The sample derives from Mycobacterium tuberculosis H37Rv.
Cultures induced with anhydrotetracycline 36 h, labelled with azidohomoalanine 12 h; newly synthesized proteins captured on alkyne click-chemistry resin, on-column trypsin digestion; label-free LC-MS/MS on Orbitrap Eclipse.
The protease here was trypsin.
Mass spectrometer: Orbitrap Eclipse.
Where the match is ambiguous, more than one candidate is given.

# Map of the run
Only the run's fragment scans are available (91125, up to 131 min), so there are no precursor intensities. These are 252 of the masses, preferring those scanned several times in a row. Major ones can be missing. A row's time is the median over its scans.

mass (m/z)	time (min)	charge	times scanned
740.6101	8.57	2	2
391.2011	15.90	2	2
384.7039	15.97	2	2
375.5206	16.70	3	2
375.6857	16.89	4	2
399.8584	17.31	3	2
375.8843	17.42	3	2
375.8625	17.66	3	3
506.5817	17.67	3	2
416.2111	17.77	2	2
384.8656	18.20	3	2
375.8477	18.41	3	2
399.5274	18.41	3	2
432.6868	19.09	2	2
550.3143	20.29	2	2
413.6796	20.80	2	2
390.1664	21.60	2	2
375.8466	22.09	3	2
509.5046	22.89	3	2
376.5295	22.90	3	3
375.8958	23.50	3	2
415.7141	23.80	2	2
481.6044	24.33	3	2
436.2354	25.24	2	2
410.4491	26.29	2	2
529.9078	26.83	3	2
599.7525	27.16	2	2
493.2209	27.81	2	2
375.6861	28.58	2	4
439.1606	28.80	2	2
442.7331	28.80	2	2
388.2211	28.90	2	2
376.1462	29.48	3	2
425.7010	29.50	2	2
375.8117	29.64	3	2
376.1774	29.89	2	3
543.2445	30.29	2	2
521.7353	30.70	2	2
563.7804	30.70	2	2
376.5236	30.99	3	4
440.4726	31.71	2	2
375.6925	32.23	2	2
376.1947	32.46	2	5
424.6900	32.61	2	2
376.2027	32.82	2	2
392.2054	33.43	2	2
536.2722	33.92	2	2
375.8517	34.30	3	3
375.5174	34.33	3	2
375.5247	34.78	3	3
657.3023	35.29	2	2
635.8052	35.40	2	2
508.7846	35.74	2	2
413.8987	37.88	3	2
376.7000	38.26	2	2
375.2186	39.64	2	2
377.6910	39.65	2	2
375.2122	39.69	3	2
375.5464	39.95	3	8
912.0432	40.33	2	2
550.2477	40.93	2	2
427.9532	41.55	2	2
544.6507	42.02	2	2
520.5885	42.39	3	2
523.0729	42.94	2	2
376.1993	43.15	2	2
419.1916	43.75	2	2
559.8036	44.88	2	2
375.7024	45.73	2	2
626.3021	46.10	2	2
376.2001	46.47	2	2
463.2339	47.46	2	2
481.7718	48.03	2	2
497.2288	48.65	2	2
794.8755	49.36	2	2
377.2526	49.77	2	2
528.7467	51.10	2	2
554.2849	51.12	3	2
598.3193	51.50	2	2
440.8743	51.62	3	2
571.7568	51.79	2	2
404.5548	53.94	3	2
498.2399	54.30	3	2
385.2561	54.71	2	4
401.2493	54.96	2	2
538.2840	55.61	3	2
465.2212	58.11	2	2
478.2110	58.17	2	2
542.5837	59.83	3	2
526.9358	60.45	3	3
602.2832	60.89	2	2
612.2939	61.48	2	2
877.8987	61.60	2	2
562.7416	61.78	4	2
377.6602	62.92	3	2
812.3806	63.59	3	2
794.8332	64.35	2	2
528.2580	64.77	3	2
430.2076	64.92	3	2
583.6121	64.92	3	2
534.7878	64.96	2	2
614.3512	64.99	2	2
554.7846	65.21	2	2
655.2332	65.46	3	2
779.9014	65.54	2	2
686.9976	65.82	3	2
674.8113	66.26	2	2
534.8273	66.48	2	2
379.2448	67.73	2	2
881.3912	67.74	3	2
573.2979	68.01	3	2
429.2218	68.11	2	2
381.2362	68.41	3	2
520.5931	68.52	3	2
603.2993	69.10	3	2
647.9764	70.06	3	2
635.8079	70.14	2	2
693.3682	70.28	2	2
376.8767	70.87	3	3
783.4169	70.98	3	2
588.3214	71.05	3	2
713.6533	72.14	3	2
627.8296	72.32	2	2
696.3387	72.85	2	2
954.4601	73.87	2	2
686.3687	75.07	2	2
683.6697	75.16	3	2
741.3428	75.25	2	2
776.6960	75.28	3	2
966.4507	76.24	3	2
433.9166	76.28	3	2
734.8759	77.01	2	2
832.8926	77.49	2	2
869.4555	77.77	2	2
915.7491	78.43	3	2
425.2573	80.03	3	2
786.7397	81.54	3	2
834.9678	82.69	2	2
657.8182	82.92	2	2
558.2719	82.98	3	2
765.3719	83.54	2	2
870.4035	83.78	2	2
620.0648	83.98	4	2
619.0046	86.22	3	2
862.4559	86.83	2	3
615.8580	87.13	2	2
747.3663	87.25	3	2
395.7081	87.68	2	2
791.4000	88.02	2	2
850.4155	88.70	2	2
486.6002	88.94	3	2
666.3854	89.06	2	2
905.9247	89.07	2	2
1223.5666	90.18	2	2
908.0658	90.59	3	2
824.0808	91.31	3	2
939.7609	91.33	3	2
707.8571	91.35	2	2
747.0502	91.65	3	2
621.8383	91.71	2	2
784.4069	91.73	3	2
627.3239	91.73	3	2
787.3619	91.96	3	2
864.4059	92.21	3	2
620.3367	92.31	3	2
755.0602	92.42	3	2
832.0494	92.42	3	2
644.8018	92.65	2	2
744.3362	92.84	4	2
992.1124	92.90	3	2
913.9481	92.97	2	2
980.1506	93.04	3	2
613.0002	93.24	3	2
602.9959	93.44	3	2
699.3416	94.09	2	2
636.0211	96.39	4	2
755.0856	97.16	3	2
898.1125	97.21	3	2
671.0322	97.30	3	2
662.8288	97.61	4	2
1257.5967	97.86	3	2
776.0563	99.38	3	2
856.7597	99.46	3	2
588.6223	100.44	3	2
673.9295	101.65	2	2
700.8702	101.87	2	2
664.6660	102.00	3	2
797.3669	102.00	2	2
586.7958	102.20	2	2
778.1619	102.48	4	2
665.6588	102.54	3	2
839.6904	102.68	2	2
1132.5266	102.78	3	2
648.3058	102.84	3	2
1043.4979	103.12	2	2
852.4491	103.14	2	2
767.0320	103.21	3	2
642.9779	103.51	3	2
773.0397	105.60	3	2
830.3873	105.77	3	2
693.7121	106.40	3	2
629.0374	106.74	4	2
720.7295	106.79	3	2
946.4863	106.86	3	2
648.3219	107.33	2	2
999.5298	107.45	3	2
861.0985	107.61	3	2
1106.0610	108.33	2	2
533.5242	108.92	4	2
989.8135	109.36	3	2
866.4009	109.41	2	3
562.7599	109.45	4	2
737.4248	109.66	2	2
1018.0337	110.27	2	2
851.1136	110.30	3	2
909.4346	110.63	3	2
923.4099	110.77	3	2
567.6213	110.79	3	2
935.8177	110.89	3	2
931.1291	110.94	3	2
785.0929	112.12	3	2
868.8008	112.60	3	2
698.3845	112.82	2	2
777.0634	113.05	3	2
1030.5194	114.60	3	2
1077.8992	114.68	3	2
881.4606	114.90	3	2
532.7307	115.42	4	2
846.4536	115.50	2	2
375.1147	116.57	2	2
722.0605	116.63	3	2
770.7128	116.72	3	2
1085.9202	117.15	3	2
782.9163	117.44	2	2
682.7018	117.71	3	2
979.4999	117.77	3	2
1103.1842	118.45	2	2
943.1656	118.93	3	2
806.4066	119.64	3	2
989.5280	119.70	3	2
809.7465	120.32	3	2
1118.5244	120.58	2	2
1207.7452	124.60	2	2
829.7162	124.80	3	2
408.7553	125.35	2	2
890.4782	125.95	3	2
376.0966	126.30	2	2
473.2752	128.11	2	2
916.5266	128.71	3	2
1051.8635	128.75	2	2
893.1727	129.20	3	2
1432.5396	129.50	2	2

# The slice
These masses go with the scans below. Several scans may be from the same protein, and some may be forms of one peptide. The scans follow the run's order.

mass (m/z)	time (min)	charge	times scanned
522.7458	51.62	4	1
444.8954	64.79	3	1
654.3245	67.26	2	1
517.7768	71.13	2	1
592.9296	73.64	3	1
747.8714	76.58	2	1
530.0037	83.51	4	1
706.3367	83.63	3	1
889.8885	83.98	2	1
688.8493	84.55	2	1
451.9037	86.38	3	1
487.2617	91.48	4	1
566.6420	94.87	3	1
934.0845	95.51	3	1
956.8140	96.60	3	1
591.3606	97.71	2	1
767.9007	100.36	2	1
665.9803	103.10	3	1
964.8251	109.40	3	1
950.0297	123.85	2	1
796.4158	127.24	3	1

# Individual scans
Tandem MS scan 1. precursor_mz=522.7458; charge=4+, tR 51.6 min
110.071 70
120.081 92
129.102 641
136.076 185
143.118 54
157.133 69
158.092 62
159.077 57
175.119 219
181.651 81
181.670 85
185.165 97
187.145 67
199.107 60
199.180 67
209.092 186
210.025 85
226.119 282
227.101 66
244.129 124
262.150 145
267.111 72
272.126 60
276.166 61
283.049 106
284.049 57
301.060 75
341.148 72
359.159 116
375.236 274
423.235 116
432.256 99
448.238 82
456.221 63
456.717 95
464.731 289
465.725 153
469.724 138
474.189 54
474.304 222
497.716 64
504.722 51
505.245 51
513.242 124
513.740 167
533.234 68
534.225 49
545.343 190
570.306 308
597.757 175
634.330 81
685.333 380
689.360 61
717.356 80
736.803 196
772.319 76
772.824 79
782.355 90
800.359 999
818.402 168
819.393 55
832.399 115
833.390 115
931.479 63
Peak identities: 110.07: immonium H | 136.08: immonium Y | 158.09: y1-NH3 | 159.08: a2 | 175.12: y1 | 262.15: y2 | 375.24: y3 | 474.30: y4 | 497.72: b9++ | 533.23: b10++ | 545.34: y5 | 597.76: b11++ | 736.80: b13++ | 772.32: b14++ | 772.82: b14++ isotope
Peptide: GEKPNTHDDAEYDAAVLSR
Confidence in the match: 0.99
Alternative assignments: none

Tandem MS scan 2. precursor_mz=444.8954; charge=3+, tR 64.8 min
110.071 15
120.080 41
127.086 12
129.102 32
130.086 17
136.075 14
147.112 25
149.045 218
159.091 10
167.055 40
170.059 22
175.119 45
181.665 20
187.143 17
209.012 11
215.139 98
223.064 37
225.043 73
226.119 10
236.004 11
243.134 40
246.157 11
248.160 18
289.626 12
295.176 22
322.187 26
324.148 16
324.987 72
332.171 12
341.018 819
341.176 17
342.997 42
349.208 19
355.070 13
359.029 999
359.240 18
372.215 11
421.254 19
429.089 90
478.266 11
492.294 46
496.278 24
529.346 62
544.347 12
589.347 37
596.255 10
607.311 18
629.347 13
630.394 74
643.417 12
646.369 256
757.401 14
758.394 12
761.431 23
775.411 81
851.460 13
Peak identities: 110.07: immonium H | 120.08: immonium F | 129.10: y1-H2O | 130.09: y1-NH3 | 147.11: y1 | 159.09: immonium W | 248.16: y2 | 289.63: b6-H2O++ | 349.21: y3 | 478.27: y4-H2O | 496.28: y4 | 596.26: b6 | 607.31: y5-NH3 | 851.46: y8
Peptide: GTWHGGLQFTTK
Confidence in the match: 0.90
Alternative assignments: none
Further peaks fit a co-eluting peptide: LEGPAVFR (2+), giving 175.12: y1 | 243.13: b2 | 322.19: y2 | 421.25: y3 | 492.29: y4 | 589.35: y5 | 646.37: y6 | 775.41: y7

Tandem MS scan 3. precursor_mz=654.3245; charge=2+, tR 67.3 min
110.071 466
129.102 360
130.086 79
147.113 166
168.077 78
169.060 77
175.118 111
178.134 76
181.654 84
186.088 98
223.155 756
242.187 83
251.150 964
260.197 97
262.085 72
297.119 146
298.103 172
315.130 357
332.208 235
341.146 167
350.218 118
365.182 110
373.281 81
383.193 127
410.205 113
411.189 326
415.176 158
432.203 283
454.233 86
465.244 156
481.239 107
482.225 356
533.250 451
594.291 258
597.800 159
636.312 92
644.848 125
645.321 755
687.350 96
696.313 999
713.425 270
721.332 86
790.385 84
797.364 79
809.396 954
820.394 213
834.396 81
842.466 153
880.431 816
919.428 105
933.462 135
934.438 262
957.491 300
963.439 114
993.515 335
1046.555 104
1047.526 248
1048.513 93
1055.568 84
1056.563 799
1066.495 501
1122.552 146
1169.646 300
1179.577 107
Peak identities: 168.08: b2-H2O | 169.06: b2-NH3 | 175.12: y1 | 186.09: b2 | 297.12: b3-H2O | 298.10: b3-NH3 | 315.13: b3 | 410.21: b4-H2O | 411.19: b4-NH3 | 415.18: y3-NH3 | 432.20: y3 | 481.24: b5-H2O | 482.23: b5-NH3 | 533.25: y4 | 645.32: precursor-H2O++ | 696.31: y5 | 809.40: y6 | 880.43: y7 | 993.52: y8 | 1122.55: y9 | 1179.58: y10
Peptide: QGELALYTPC(cam)R
Confidence in the match: 0.99
Alternative assignments: none
Further peaks fit a co-eluting peptide: HLVDEPQNLIK (2+), giving 147.11: y1 | 251.15: b2 | 260.20: y2 | 350.22: b3 | 373.28: y3 | 465.24: b4 | 594.29: b5 | 1055.57: y9

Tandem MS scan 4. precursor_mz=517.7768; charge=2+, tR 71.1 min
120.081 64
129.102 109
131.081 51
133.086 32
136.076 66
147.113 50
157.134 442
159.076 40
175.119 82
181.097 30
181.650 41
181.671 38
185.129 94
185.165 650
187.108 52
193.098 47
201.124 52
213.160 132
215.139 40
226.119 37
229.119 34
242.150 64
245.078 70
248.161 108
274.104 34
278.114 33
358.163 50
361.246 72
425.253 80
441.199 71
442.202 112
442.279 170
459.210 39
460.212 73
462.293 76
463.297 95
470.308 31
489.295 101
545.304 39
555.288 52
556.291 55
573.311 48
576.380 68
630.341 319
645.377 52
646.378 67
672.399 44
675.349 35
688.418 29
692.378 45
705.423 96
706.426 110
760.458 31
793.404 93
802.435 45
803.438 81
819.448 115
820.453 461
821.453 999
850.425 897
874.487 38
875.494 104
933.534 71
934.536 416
Peak identities: 136.08: immonium Y | 157.13: a2 | 175.12: y1 | 185.13: b2 | 242.15: b3 | 278.11: int. GYG | 425.25: y4-NH3 | 442.28: y4 | 556.29: y5-NH3 | 630.34: y6 | 793.40: y7 | 850.43: y8
Peptide: AIGYGMPGIR
Confidence in the match: 0.99
Alternative assignments: none

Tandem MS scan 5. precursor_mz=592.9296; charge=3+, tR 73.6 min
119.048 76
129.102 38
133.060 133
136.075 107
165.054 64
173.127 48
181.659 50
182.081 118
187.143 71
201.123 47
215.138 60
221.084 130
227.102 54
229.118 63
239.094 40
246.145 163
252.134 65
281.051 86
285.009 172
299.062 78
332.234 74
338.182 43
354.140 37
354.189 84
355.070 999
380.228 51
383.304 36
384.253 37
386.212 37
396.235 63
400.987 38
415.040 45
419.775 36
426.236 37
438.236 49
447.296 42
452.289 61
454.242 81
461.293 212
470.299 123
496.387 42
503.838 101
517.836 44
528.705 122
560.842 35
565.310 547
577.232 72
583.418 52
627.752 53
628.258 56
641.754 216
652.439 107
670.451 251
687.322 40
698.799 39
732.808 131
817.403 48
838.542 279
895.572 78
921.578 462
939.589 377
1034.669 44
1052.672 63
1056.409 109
Peak identities: 136.08: immonium Y | 182.08: y1 | 354.14: b3 | 528.71: b9++ | 577.23: b10++ | 641.75: b11++ | 732.81: b13-H2O++ | 1056.41: b9
Peptide: TDHFTHSDDPELSLY
Confidence in the match: 0.65
Alternative assignments: something unlisted, 0.35

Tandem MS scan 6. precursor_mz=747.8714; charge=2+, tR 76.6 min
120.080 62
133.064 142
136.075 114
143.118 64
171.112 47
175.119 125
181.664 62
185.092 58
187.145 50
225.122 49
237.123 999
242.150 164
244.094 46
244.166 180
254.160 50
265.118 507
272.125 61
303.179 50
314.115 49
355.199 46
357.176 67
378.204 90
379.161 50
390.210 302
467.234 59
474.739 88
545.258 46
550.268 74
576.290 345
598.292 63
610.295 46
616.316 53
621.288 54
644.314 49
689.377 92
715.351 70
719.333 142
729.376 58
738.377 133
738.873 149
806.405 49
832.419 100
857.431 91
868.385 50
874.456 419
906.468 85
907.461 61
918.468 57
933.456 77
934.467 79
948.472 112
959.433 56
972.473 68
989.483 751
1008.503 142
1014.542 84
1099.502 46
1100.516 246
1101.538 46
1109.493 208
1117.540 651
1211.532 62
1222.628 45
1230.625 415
Peak identities: 136.08: immonium Y | 143.12: int. GL-CO | 171.11: int. GL | 175.12: y1 | 237.12: a2 | 242.15: int. LQ | 244.09: int. QD | 265.12: b2 | 303.18: y2 | 357.18: int. LQD | 378.20: b3 | 390.21: y3 | 550.27: y9-H2O++ | 576.29: y4 | 621.29: b5 | 689.38: y5 | 729.38: y6-NH3 | 738.87: precursor-H2O++ | 857.43: y7-NH3 | 874.46: y7 | 989.48: y8 | 1100.52: y9-NH3 | 1117.54: y9 | 1230.63: y10
Peptide: TYLQDQGLWSQR
Confidence in the match: 0.99
Alternative assignments: none

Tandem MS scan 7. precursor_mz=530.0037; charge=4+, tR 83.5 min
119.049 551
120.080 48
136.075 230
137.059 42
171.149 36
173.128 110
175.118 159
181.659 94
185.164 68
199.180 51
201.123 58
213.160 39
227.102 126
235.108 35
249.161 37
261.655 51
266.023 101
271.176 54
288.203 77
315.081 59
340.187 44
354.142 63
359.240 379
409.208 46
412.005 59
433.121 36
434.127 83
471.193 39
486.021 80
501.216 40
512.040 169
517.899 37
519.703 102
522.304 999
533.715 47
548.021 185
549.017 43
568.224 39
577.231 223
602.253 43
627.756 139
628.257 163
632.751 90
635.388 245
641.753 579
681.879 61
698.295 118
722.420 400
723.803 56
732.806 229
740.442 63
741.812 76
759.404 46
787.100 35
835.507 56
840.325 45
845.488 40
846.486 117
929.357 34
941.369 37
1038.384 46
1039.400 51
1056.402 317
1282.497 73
Peak identities: 120.08: immonium F | 136.08: immonium Y | 173.13: int. LS-CO | 175.12: y1 | 201.12: int. LS | 227.10: int. PE | 235.11: int. YA | 261.66: y4++ | 271.18: y2-NH3 | 288.20: y2 | 340.19: int. PEL | 354.14: b3 | 359.24: y3 | 471.19: b8++ | 519.70: b9-H2O++ | 522.30: y4 | 568.22: b10-H2O++ | 577.23: b10++ | 602.25: b5 | 632.75: b11-H2O++ | 635.39: y5 | 641.75: b11++ | 698.30: b12++ | 722.42: y6 | 732.81: b13-H2O++ | 741.81: b13++ | 835.51: y7 | 941.37: b8 | 1038.38: b9-H2O | 1056.40: b9 | 1282.50: b11
Peptide: TDHFTHSDDPELSLYALR
Confidence in the match: 0.99
Alternative assignments: none

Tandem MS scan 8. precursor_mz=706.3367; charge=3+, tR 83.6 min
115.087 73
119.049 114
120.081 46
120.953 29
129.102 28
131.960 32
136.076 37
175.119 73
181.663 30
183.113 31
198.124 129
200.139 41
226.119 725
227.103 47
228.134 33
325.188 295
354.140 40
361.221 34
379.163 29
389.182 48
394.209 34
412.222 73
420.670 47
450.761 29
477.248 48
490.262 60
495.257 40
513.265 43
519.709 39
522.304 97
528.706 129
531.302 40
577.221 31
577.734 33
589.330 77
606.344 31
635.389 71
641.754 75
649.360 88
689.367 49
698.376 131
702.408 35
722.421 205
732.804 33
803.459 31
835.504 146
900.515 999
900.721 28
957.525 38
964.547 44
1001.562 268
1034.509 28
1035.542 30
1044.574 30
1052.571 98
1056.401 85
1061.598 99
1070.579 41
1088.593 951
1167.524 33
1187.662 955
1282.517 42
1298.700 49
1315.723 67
The same neutral mass as scan 7, in a different charge state and at about the same time. Recurring here: scan 7's b3, b9, b11++, y1, y4, y5, y6 and y7.
Peak identities: 120.08: immonium F | 136.08: immonium Y | 175.12: y1 | 354.14: b3 | 522.30: y4 | 528.71: b9++ | 531.30: y9++ | 635.39: y5 | 641.75: b11++ | 722.42: y6 | 732.80: b13-H2O++ | 835.50: y7 | 964.55: y8 | 1044.57: y9-NH3 | 1056.40: b9 | 1061.60: y9
Peptide: TDHFTHSDDPELSLYALR
Confidence in the match: 0.90
Alternative assignments: none

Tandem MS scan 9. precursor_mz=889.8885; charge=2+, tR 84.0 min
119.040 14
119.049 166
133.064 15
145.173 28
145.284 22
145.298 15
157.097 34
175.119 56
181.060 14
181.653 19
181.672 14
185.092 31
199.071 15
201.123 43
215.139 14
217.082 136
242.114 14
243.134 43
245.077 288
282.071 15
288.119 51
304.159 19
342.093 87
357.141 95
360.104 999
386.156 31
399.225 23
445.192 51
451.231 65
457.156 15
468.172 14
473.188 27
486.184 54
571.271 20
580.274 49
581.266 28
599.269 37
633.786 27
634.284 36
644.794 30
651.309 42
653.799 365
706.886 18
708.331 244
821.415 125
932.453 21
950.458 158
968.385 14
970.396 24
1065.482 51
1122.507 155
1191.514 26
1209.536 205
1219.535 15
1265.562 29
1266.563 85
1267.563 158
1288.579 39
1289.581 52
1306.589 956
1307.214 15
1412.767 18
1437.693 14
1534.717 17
Peak identities: 157.10: int. PS-CO | 175.12: y1 | 185.09: int. PS | 215.14: int. EL-CO | 217.08: a2 | 242.11: int. PSG | 243.13: int. EL | 245.08: b2 | 304.16: y2 | 342.09: b3-H2O | 357.14: int. PSGD | 360.10: b3 | 445.19: a4 | 451.23: y3 | 473.19: b4 | 486.18: int. PSGDE | 580.27: y4 | 599.27: int. PSGDEL | 634.28: y5-NH3 | 644.79: y12-H2O++ | 651.31: y5 | 653.80: y12++ | 708.33: y6 | 821.42: y7 | 932.45: y8-H2O | 950.46: y8 | 1065.48: y9 | 1122.51: y10 | 1209.54: y11 | 1288.58: y12-H2O | 1289.58: y12-H2O isotope | 1306.59: y12
Peptide: DEDLPSGDELGAEFER
Confidence in the match: 0.99
Alternative assignments: none

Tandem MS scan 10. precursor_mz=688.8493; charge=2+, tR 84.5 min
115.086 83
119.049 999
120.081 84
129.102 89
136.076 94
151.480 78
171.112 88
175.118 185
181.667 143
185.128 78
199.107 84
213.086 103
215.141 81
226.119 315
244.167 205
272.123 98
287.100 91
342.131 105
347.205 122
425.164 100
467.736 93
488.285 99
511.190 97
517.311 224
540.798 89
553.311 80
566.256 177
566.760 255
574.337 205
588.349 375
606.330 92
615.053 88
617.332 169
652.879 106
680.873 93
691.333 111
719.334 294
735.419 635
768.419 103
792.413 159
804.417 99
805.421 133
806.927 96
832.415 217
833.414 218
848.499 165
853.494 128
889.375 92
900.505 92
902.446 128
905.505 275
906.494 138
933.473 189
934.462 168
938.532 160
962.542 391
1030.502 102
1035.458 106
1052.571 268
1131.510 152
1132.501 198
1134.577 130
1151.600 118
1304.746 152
Peak identities: 120.08: immonium F | 175.12: y1 | 287.10: int. GGGD | 347.21: y3 | 511.19: b8-H2O | 517.31: y5 | 588.35: y6 | 735.42: y7 | 848.50: y8 | 905.51: y9 | 962.54: y10 | 1030.50: b13 | 1134.58: y12
Peptide: GAGGGDGGLFAGITAR
Confidence in the match: 0.99
Alternative assignments: none

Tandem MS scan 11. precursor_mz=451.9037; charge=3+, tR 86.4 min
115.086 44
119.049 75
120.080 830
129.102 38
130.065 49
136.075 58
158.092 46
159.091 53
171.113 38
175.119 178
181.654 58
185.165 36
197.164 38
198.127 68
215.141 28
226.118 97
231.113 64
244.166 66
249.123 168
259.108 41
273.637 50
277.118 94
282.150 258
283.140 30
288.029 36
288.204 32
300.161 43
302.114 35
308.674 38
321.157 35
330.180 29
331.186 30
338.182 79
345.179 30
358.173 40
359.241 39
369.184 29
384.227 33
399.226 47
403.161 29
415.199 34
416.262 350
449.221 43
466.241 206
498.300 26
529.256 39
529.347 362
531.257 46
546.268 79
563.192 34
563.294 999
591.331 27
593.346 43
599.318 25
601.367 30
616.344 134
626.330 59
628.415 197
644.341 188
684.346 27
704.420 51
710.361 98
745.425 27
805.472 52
Peak identities: 120.08: immonium F | 136.08: immonium Y | 158.09: y1-NH3 | 159.09: immonium W | 175.12: y1 | 226.12: int. PQ | 273.64: y4-NH3++ | 282.15: y4++ | 302.11: int. DW | 321.16: y2-NH3 | 338.18: y2 | 345.18: b3 | 403.16: int. TDW | 415.20: int. DWL | 466.24: y3 | 531.26: b4 | 546.27: y4-NH3 | 563.29: y4 | 616.34: a5 | 626.33: b5-H2O | 644.34: b5 | 710.36: y5
Peptide: KTDWLFPQYR
Confidence in the match: 0.99
Alternative assignments: none
Further peaks fit a co-eluting peptide: EFVLGALR (2+), giving 277.12: b2 | 288.20: y2 | 359.24: y3 | 416.26: y4 | 529.35: y5 | 628.42: y6

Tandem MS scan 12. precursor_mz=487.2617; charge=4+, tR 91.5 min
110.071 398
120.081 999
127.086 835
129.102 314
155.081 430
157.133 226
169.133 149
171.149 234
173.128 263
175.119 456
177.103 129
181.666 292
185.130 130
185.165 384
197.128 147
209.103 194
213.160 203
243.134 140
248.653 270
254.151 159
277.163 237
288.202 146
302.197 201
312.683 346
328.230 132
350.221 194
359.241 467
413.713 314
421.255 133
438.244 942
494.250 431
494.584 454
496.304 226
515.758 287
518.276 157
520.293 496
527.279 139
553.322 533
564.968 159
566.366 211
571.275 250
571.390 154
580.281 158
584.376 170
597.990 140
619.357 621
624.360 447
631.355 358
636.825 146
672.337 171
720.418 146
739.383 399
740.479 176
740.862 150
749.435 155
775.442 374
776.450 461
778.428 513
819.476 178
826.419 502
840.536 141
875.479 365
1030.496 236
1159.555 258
Peak identities: 110.07: immonium H | 120.08: immonium F | 127.09: a2 | 155.08: b2 | 157.13: int. AL-CO | 169.13: int. PV-CO | 175.12: y1 | 185.13: int. AL | 185.17: int. VL-CO | 197.13: int. PV | 209.10: int. HA | 213.16: int. VL | 243.13: int. LE | 248.65: y4++ | 254.15: b3 | 277.16: y5++ | 288.20: y2 | 312.68: y6++ | 350.22: int. LVH | 359.24: y3 | 413.71: y8++ | 421.26: int. LVHA | 494.25: y14+++ | 494.58: y14+++ isotope | 496.30: y4 | 515.76: y10++ | 527.28: y15+++ | 553.32: y5 | 564.97: y16+++ | 571.28: y11-H2O++ | 580.28: y11++ | 597.99: y17+++ | 624.36: y6 | 636.83: y12++ | 672.34: y13++ | 739.38: y7 | 740.86: y14++ | 826.42: y8 | 1030.50: y10 | 1159.56: y11
Peptide: GPVLVHALEGFSDAGHAIR
Confidence in the match: 0.99
Alternative assignments: none

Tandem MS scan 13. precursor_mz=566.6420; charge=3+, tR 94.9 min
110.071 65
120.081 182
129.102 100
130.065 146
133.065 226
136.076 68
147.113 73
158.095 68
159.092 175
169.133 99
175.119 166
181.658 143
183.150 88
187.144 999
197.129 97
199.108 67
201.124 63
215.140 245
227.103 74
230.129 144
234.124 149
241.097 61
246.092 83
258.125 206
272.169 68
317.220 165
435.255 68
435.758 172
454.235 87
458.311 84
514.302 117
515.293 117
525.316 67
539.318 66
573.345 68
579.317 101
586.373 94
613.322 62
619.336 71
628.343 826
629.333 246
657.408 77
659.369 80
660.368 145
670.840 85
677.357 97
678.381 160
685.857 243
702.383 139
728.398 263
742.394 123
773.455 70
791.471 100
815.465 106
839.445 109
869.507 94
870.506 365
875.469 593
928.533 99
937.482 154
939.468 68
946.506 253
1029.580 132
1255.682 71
Peak identities: 110.07: immonium H | 120.08: immonium F | 129.10: y1-H2O | 147.11: y1 | 187.14: a2 | 197.13: b2-H2O | 199.11: int. PE-CO | 215.14: b2 | 227.10: int. PE | 317.22: y3 | 454.24: b8++ | 515.29: y9++ | 579.32: y5 | 619.34: y11-H2O++ | 628.34: y11++ | 660.37: y6-H2O | 678.38: y6 | 685.86: y12++ | 742.39: y13++ | 773.46: y7-H2O | 791.47: y7 | 928.53: y8 | 1029.58: y9 | 1255.68: y11
Peptide: TLIDPETHLVFDGIK
Confidence in the match: 0.99
Alternative assignments: none
Further peaks fit a co-eluting peptide: WAFVDEIPR (2+), giving 175.12: y1 | 258.13: b2 | 514.30: y4 | 629.33: y5 | 728.40: y6 | 875.47: y7 | 946.51: y8

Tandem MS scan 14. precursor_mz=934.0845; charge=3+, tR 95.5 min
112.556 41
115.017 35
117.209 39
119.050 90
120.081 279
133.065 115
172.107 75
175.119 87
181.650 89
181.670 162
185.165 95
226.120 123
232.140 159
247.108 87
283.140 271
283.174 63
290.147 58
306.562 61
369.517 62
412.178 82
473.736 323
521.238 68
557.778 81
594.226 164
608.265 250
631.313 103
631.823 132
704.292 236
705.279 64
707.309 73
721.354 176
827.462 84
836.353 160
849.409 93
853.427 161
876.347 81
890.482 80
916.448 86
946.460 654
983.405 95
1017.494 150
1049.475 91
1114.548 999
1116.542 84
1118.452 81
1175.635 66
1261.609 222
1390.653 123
Peak identities: 120.08: immonium F | 175.12: y1 | 226.12: int. QP | 232.14: y2 | 283.14: int. PGQ | 473.74: y9++ | 521.24: y5 | 557.78: y11++ | 594.23: int. PGM(ox)YE | 608.27: y6 | 631.31: y12++ | 704.29: b6 | 707.31: int. PGM(ox)YEL | 721.35: y7 | 849.41: y8 | 946.46: y9 | 1017.49: y10 | 1114.55: y11 | 1261.61: y12 | 1390.65: y13
Peptide: EYEPGQPGM(ox)YELEFPAPQLSSSDGR
Confidence in the match: 0.99
Alternative assignments: none

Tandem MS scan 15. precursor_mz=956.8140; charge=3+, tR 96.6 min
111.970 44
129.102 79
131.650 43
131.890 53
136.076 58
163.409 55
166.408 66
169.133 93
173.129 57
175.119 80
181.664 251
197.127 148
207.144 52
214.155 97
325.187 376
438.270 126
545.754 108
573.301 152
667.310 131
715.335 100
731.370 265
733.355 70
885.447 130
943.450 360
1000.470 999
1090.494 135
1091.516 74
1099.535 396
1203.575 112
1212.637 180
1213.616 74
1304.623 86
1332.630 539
Peak identities: 169.13: int. PV-CO | 175.12: y1 | 197.13: int. PV | 325.19: int. PVQ | 438.27: int. PVQL | 545.75: b10++ | 573.30: y5 | 715.34: b13++ | 731.37: y7 | 885.45: b16++ | 943.45: y9 | 1000.47: y10 | 1090.49: b10 | 1099.54: y11 | 1203.58: b11 | 1212.64: y12 | 1332.63: b12
Peptide: RPSGMLM(ox)SVDLEPVQLVGPDGTPTAER
Confidence in the match: 0.55
Alternative assignments: RPSGM(ox)LMSVDLEPVQLVGPDGTPTAER, 0.35

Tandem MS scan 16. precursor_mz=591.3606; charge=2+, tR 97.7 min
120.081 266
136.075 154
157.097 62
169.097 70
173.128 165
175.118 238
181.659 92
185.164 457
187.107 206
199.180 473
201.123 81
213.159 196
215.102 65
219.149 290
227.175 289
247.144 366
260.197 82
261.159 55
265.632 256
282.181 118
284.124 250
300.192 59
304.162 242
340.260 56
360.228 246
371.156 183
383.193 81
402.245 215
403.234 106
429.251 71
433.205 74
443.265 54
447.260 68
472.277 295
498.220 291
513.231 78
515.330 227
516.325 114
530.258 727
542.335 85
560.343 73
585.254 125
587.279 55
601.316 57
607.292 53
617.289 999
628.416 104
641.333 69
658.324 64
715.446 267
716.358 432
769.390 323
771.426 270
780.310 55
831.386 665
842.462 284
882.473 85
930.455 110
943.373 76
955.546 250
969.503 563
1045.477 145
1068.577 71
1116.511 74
Peak identities: 199.18: a2 | 227.18: b2 | 260.20: y2 | 340.26: b3 | 472.28: y4 | 601.32: y5 | 771.43: y7 | 842.46: y8 | 955.55: y9
Peptide: LLLAGLEPDLK
Confidence in the match: 0.99
Alternative assignments: none

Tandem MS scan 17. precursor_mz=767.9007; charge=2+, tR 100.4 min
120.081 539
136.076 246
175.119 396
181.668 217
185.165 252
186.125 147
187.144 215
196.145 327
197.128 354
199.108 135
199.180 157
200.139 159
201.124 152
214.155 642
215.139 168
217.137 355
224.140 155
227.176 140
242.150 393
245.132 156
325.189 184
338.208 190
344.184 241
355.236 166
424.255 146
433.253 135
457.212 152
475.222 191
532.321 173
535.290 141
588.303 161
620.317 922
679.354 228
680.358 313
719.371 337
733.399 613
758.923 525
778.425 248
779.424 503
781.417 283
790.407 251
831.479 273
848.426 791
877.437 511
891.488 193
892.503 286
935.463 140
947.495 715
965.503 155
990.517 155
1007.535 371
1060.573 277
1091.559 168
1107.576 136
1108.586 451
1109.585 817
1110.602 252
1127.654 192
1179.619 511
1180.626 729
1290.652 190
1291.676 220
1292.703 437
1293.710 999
Peak identities: 120.08: immonium F | 175.12: y1 | 217.14: a2 | 245.13: b2 | 325.19: int. LPGG | 344.18: int. LTE | 457.21: b4-H2O | 475.22: b4 | 588.30: b5 | 620.32: y6 | 733.40: y7 | 848.43: y8 | 947.50: y9 | 1060.57: y10
Peptide: MLTELVDLPGGSFR
Confidence in the match: 0.99
Alternative assignments: none
Further peaks fit a co-eluting peptide: QILATDIVTAFGQR (2+), giving 242.15: b2 | 355.24: b3 | 679.35: y6 | 778.43: y7 | 1107.58: y10

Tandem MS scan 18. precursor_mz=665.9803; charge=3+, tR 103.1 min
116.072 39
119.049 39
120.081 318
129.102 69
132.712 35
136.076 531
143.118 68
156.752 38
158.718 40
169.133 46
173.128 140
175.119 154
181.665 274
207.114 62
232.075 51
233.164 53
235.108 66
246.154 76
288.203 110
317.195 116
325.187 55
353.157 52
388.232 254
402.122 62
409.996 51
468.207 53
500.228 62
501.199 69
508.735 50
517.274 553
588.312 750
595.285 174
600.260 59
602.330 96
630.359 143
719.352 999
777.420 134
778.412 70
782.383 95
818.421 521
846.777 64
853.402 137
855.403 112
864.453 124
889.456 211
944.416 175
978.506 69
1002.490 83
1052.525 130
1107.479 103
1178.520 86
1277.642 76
Peak identities: 136.08: immonium Y | 175.12: y1 | 207.11: int. YA-CO | 232.08: int. AC(cam) | 235.11: int. YA | 246.15: y2 | 317.20: y3 | 388.23: y4 | 501.20: b5 | 517.27: y5 | 588.31: y6 | 600.26: b6 | 719.35: y7 | 818.42: y8 | 889.46: y9 | 944.42: b9 | 1052.53: y10 | 1107.48: b10 | 1178.52: b11
Peptide: VDGNDVLAC(cam)YAVMAEAAAR
Confidence in the match: 0.99
Alternative assignments: none

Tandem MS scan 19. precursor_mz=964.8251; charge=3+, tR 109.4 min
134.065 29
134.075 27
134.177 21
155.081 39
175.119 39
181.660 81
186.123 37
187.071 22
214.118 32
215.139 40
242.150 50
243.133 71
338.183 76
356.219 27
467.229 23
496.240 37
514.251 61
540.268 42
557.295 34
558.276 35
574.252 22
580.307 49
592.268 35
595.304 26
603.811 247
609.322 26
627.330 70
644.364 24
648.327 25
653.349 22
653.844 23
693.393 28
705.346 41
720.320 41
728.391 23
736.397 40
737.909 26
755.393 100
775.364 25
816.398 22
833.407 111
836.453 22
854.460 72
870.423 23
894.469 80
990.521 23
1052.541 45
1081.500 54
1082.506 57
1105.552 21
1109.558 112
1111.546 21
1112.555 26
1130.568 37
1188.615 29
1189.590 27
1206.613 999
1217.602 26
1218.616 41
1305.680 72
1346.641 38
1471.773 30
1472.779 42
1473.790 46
Peak identities: 155.08: int. PG | 175.12: y1 | 215.14: a2 | 242.15: int. IQ | 243.13: b2 | 338.18: y2 | 356.22: b3 | 467.23: y3 | 514.25: int. PSISE | 540.27: b5-H2O | 558.28: b5 | 580.31: y4 | 595.30: y11-NH3++ | 603.81: y11++ | 653.35: y12++ | 693.39: y5 | 705.35: b6 | 833.41: b7 | 894.47: y7 | 1052.54: y9 | 1109.56: y10 | 1112.56: b10-H2O | 1130.57: b10 | 1188.62: y11-H2O | 1189.59: y11-NH3 | 1206.61: y11 | 1217.60: b11 | 1305.68: y12 | 1346.64: b12
Peptide: ELISDFQPSISEIQVPGSASNLLEYR
Confidence in the match: 0.99
Alternative assignments: none

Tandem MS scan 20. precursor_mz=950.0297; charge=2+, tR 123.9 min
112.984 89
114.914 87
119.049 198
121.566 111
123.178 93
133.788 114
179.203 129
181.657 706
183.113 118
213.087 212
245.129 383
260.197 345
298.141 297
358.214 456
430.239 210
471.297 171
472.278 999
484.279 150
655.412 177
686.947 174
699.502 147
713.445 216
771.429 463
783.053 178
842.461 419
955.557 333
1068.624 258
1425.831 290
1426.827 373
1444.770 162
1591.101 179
Relative to scan 16, this peptide measures about 717.34 Da heavier. Shared peaks include scan 16's y2, y4, y7, y8 and y9.
Peak identities: 213.09: int. PD | 245.13: int. PF | 260.20: y2 | 298.14: b3-H2O | 358.21: int. PFL | 471.30: int. PFLL | 472.28: y4 | 771.43: y7 | 842.46: y8 | 955.56: y9 | 1068.62: y10 | 1425.83: y13 | 1426.83: y13 isotope
Peptide: DSIGTPFLLLAGLEPDLK
Confidence in the match: 0.90
Alternative assignments: none

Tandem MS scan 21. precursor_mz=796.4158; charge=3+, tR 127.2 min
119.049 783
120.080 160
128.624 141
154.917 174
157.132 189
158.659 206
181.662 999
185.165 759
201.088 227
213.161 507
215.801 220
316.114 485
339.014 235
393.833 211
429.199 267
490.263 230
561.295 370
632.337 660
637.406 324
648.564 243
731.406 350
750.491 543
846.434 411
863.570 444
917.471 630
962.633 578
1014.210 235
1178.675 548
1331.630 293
Peak identities: 185.17: a2 | 213.16: b2 | 429.20: int. EDLA | 490.26: y4 | 561.30: y5 | 632.34: y6 | 731.41: y7 | 846.43: y8 | 917.47: y9
Peptide: VITTDLAQTLGEDLADVAATVDR
Confidence in the match: 0.90
Alternative assignments: none

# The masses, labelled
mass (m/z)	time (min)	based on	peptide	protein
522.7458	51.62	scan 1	GEKPNTHDDAEYDAAVLSR	Conserved protein (O06578)
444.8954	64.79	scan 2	GTWHGGLQFTTK	bkdA
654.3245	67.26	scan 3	QGELALYTPC(cam)R	bkdA
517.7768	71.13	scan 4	AIGYGMPGIR	bkdA
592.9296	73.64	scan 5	TDHFTHSDDPELSLY (uncertain)	Conserved alanine and leucine rich protein (I6YA29), if the peptide is right
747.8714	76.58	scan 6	TYLQDQGLWSQR	bkdA
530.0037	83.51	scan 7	TDHFTHSDDPELSLYALR	Conserved alanine and leucine rich protein (I6YA29)
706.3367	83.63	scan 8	TDHFTHSDDPELSLYALR	Conserved alanine and leucine rich protein (I6YA29)
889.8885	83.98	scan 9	DEDLPSGDELGAEFER	Conserved alanine and leucine rich protein (I6YA29)
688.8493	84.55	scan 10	GAGGGDGGLFAGITAR	Conserved protein (O06315)
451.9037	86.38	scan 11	KTDWLFPQYR	bkdA
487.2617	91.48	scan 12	GPVLVHALEGFSDAGHAIR	Conserved alanine and leucine rich protein (I6YA29)
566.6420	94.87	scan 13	TLIDPETHLVFDGIK	Conserved protein (O06315)
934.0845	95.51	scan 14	EYEPGQPGM(ox)YELEFPAPQLSSSDGR	Conserved alanine and leucine rich protein (I6YA29)
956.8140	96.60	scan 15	RPSGMLM(ox)SVDLEPVQLVGPDGTPTAER (site uncertain)	bkdA
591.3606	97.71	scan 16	LLLAGLEPDLK	Conserved alanine and leucine rich protein (I6YA29)
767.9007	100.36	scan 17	MLTELVDLPGGSFR	Rv0712
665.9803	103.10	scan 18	VDGNDVLAC(cam)YAVMAEAAAR	bkdA
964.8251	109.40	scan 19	ELISDFQPSISEIQVPGSASNLLEYR	Conserved alanine and leucine rich protein (I6YA29)
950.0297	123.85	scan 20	DSIGTPFLLLAGLEPDLK	Conserved alanine and leucine rich protein (I6YA29)
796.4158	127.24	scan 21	VITTDLAQTLGEDLADVAATVDR	Conserved protein (O06578)

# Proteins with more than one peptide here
- Scans 1 and 21: 2 peptides of Conserved protein (Rv1126c, O06578). These scans cover residues 16-38 and 102-120 of its 201 residues.
- Scans 2, 3, 4, 6, 11, 15 and 18: 7 peptides of 3-methyl-2-oxobutanoate dehydrogenase subunit alpha (bkdA, P9WIS3). These scans cover residues 7-33, 67-77, 92-101, 122-133, 221-249 and 298-309 of its 367 residues.
- Scans 7, 8, 9, 12, 14, 16, 19 and 20: 7 peptides of Conserved alanine and leucine rich protein (Rv2714, I6YA29). These scans cover residues 12-55, 92-127, 173-198 and 294-309 of its 324 residues. Scan 5 may belong here too.
- Scans 10 and 13: 2 peptides of Conserved protein (Rv0365c, O06315). These scans cover residues 184-198 and 256-271 of its 376 residues.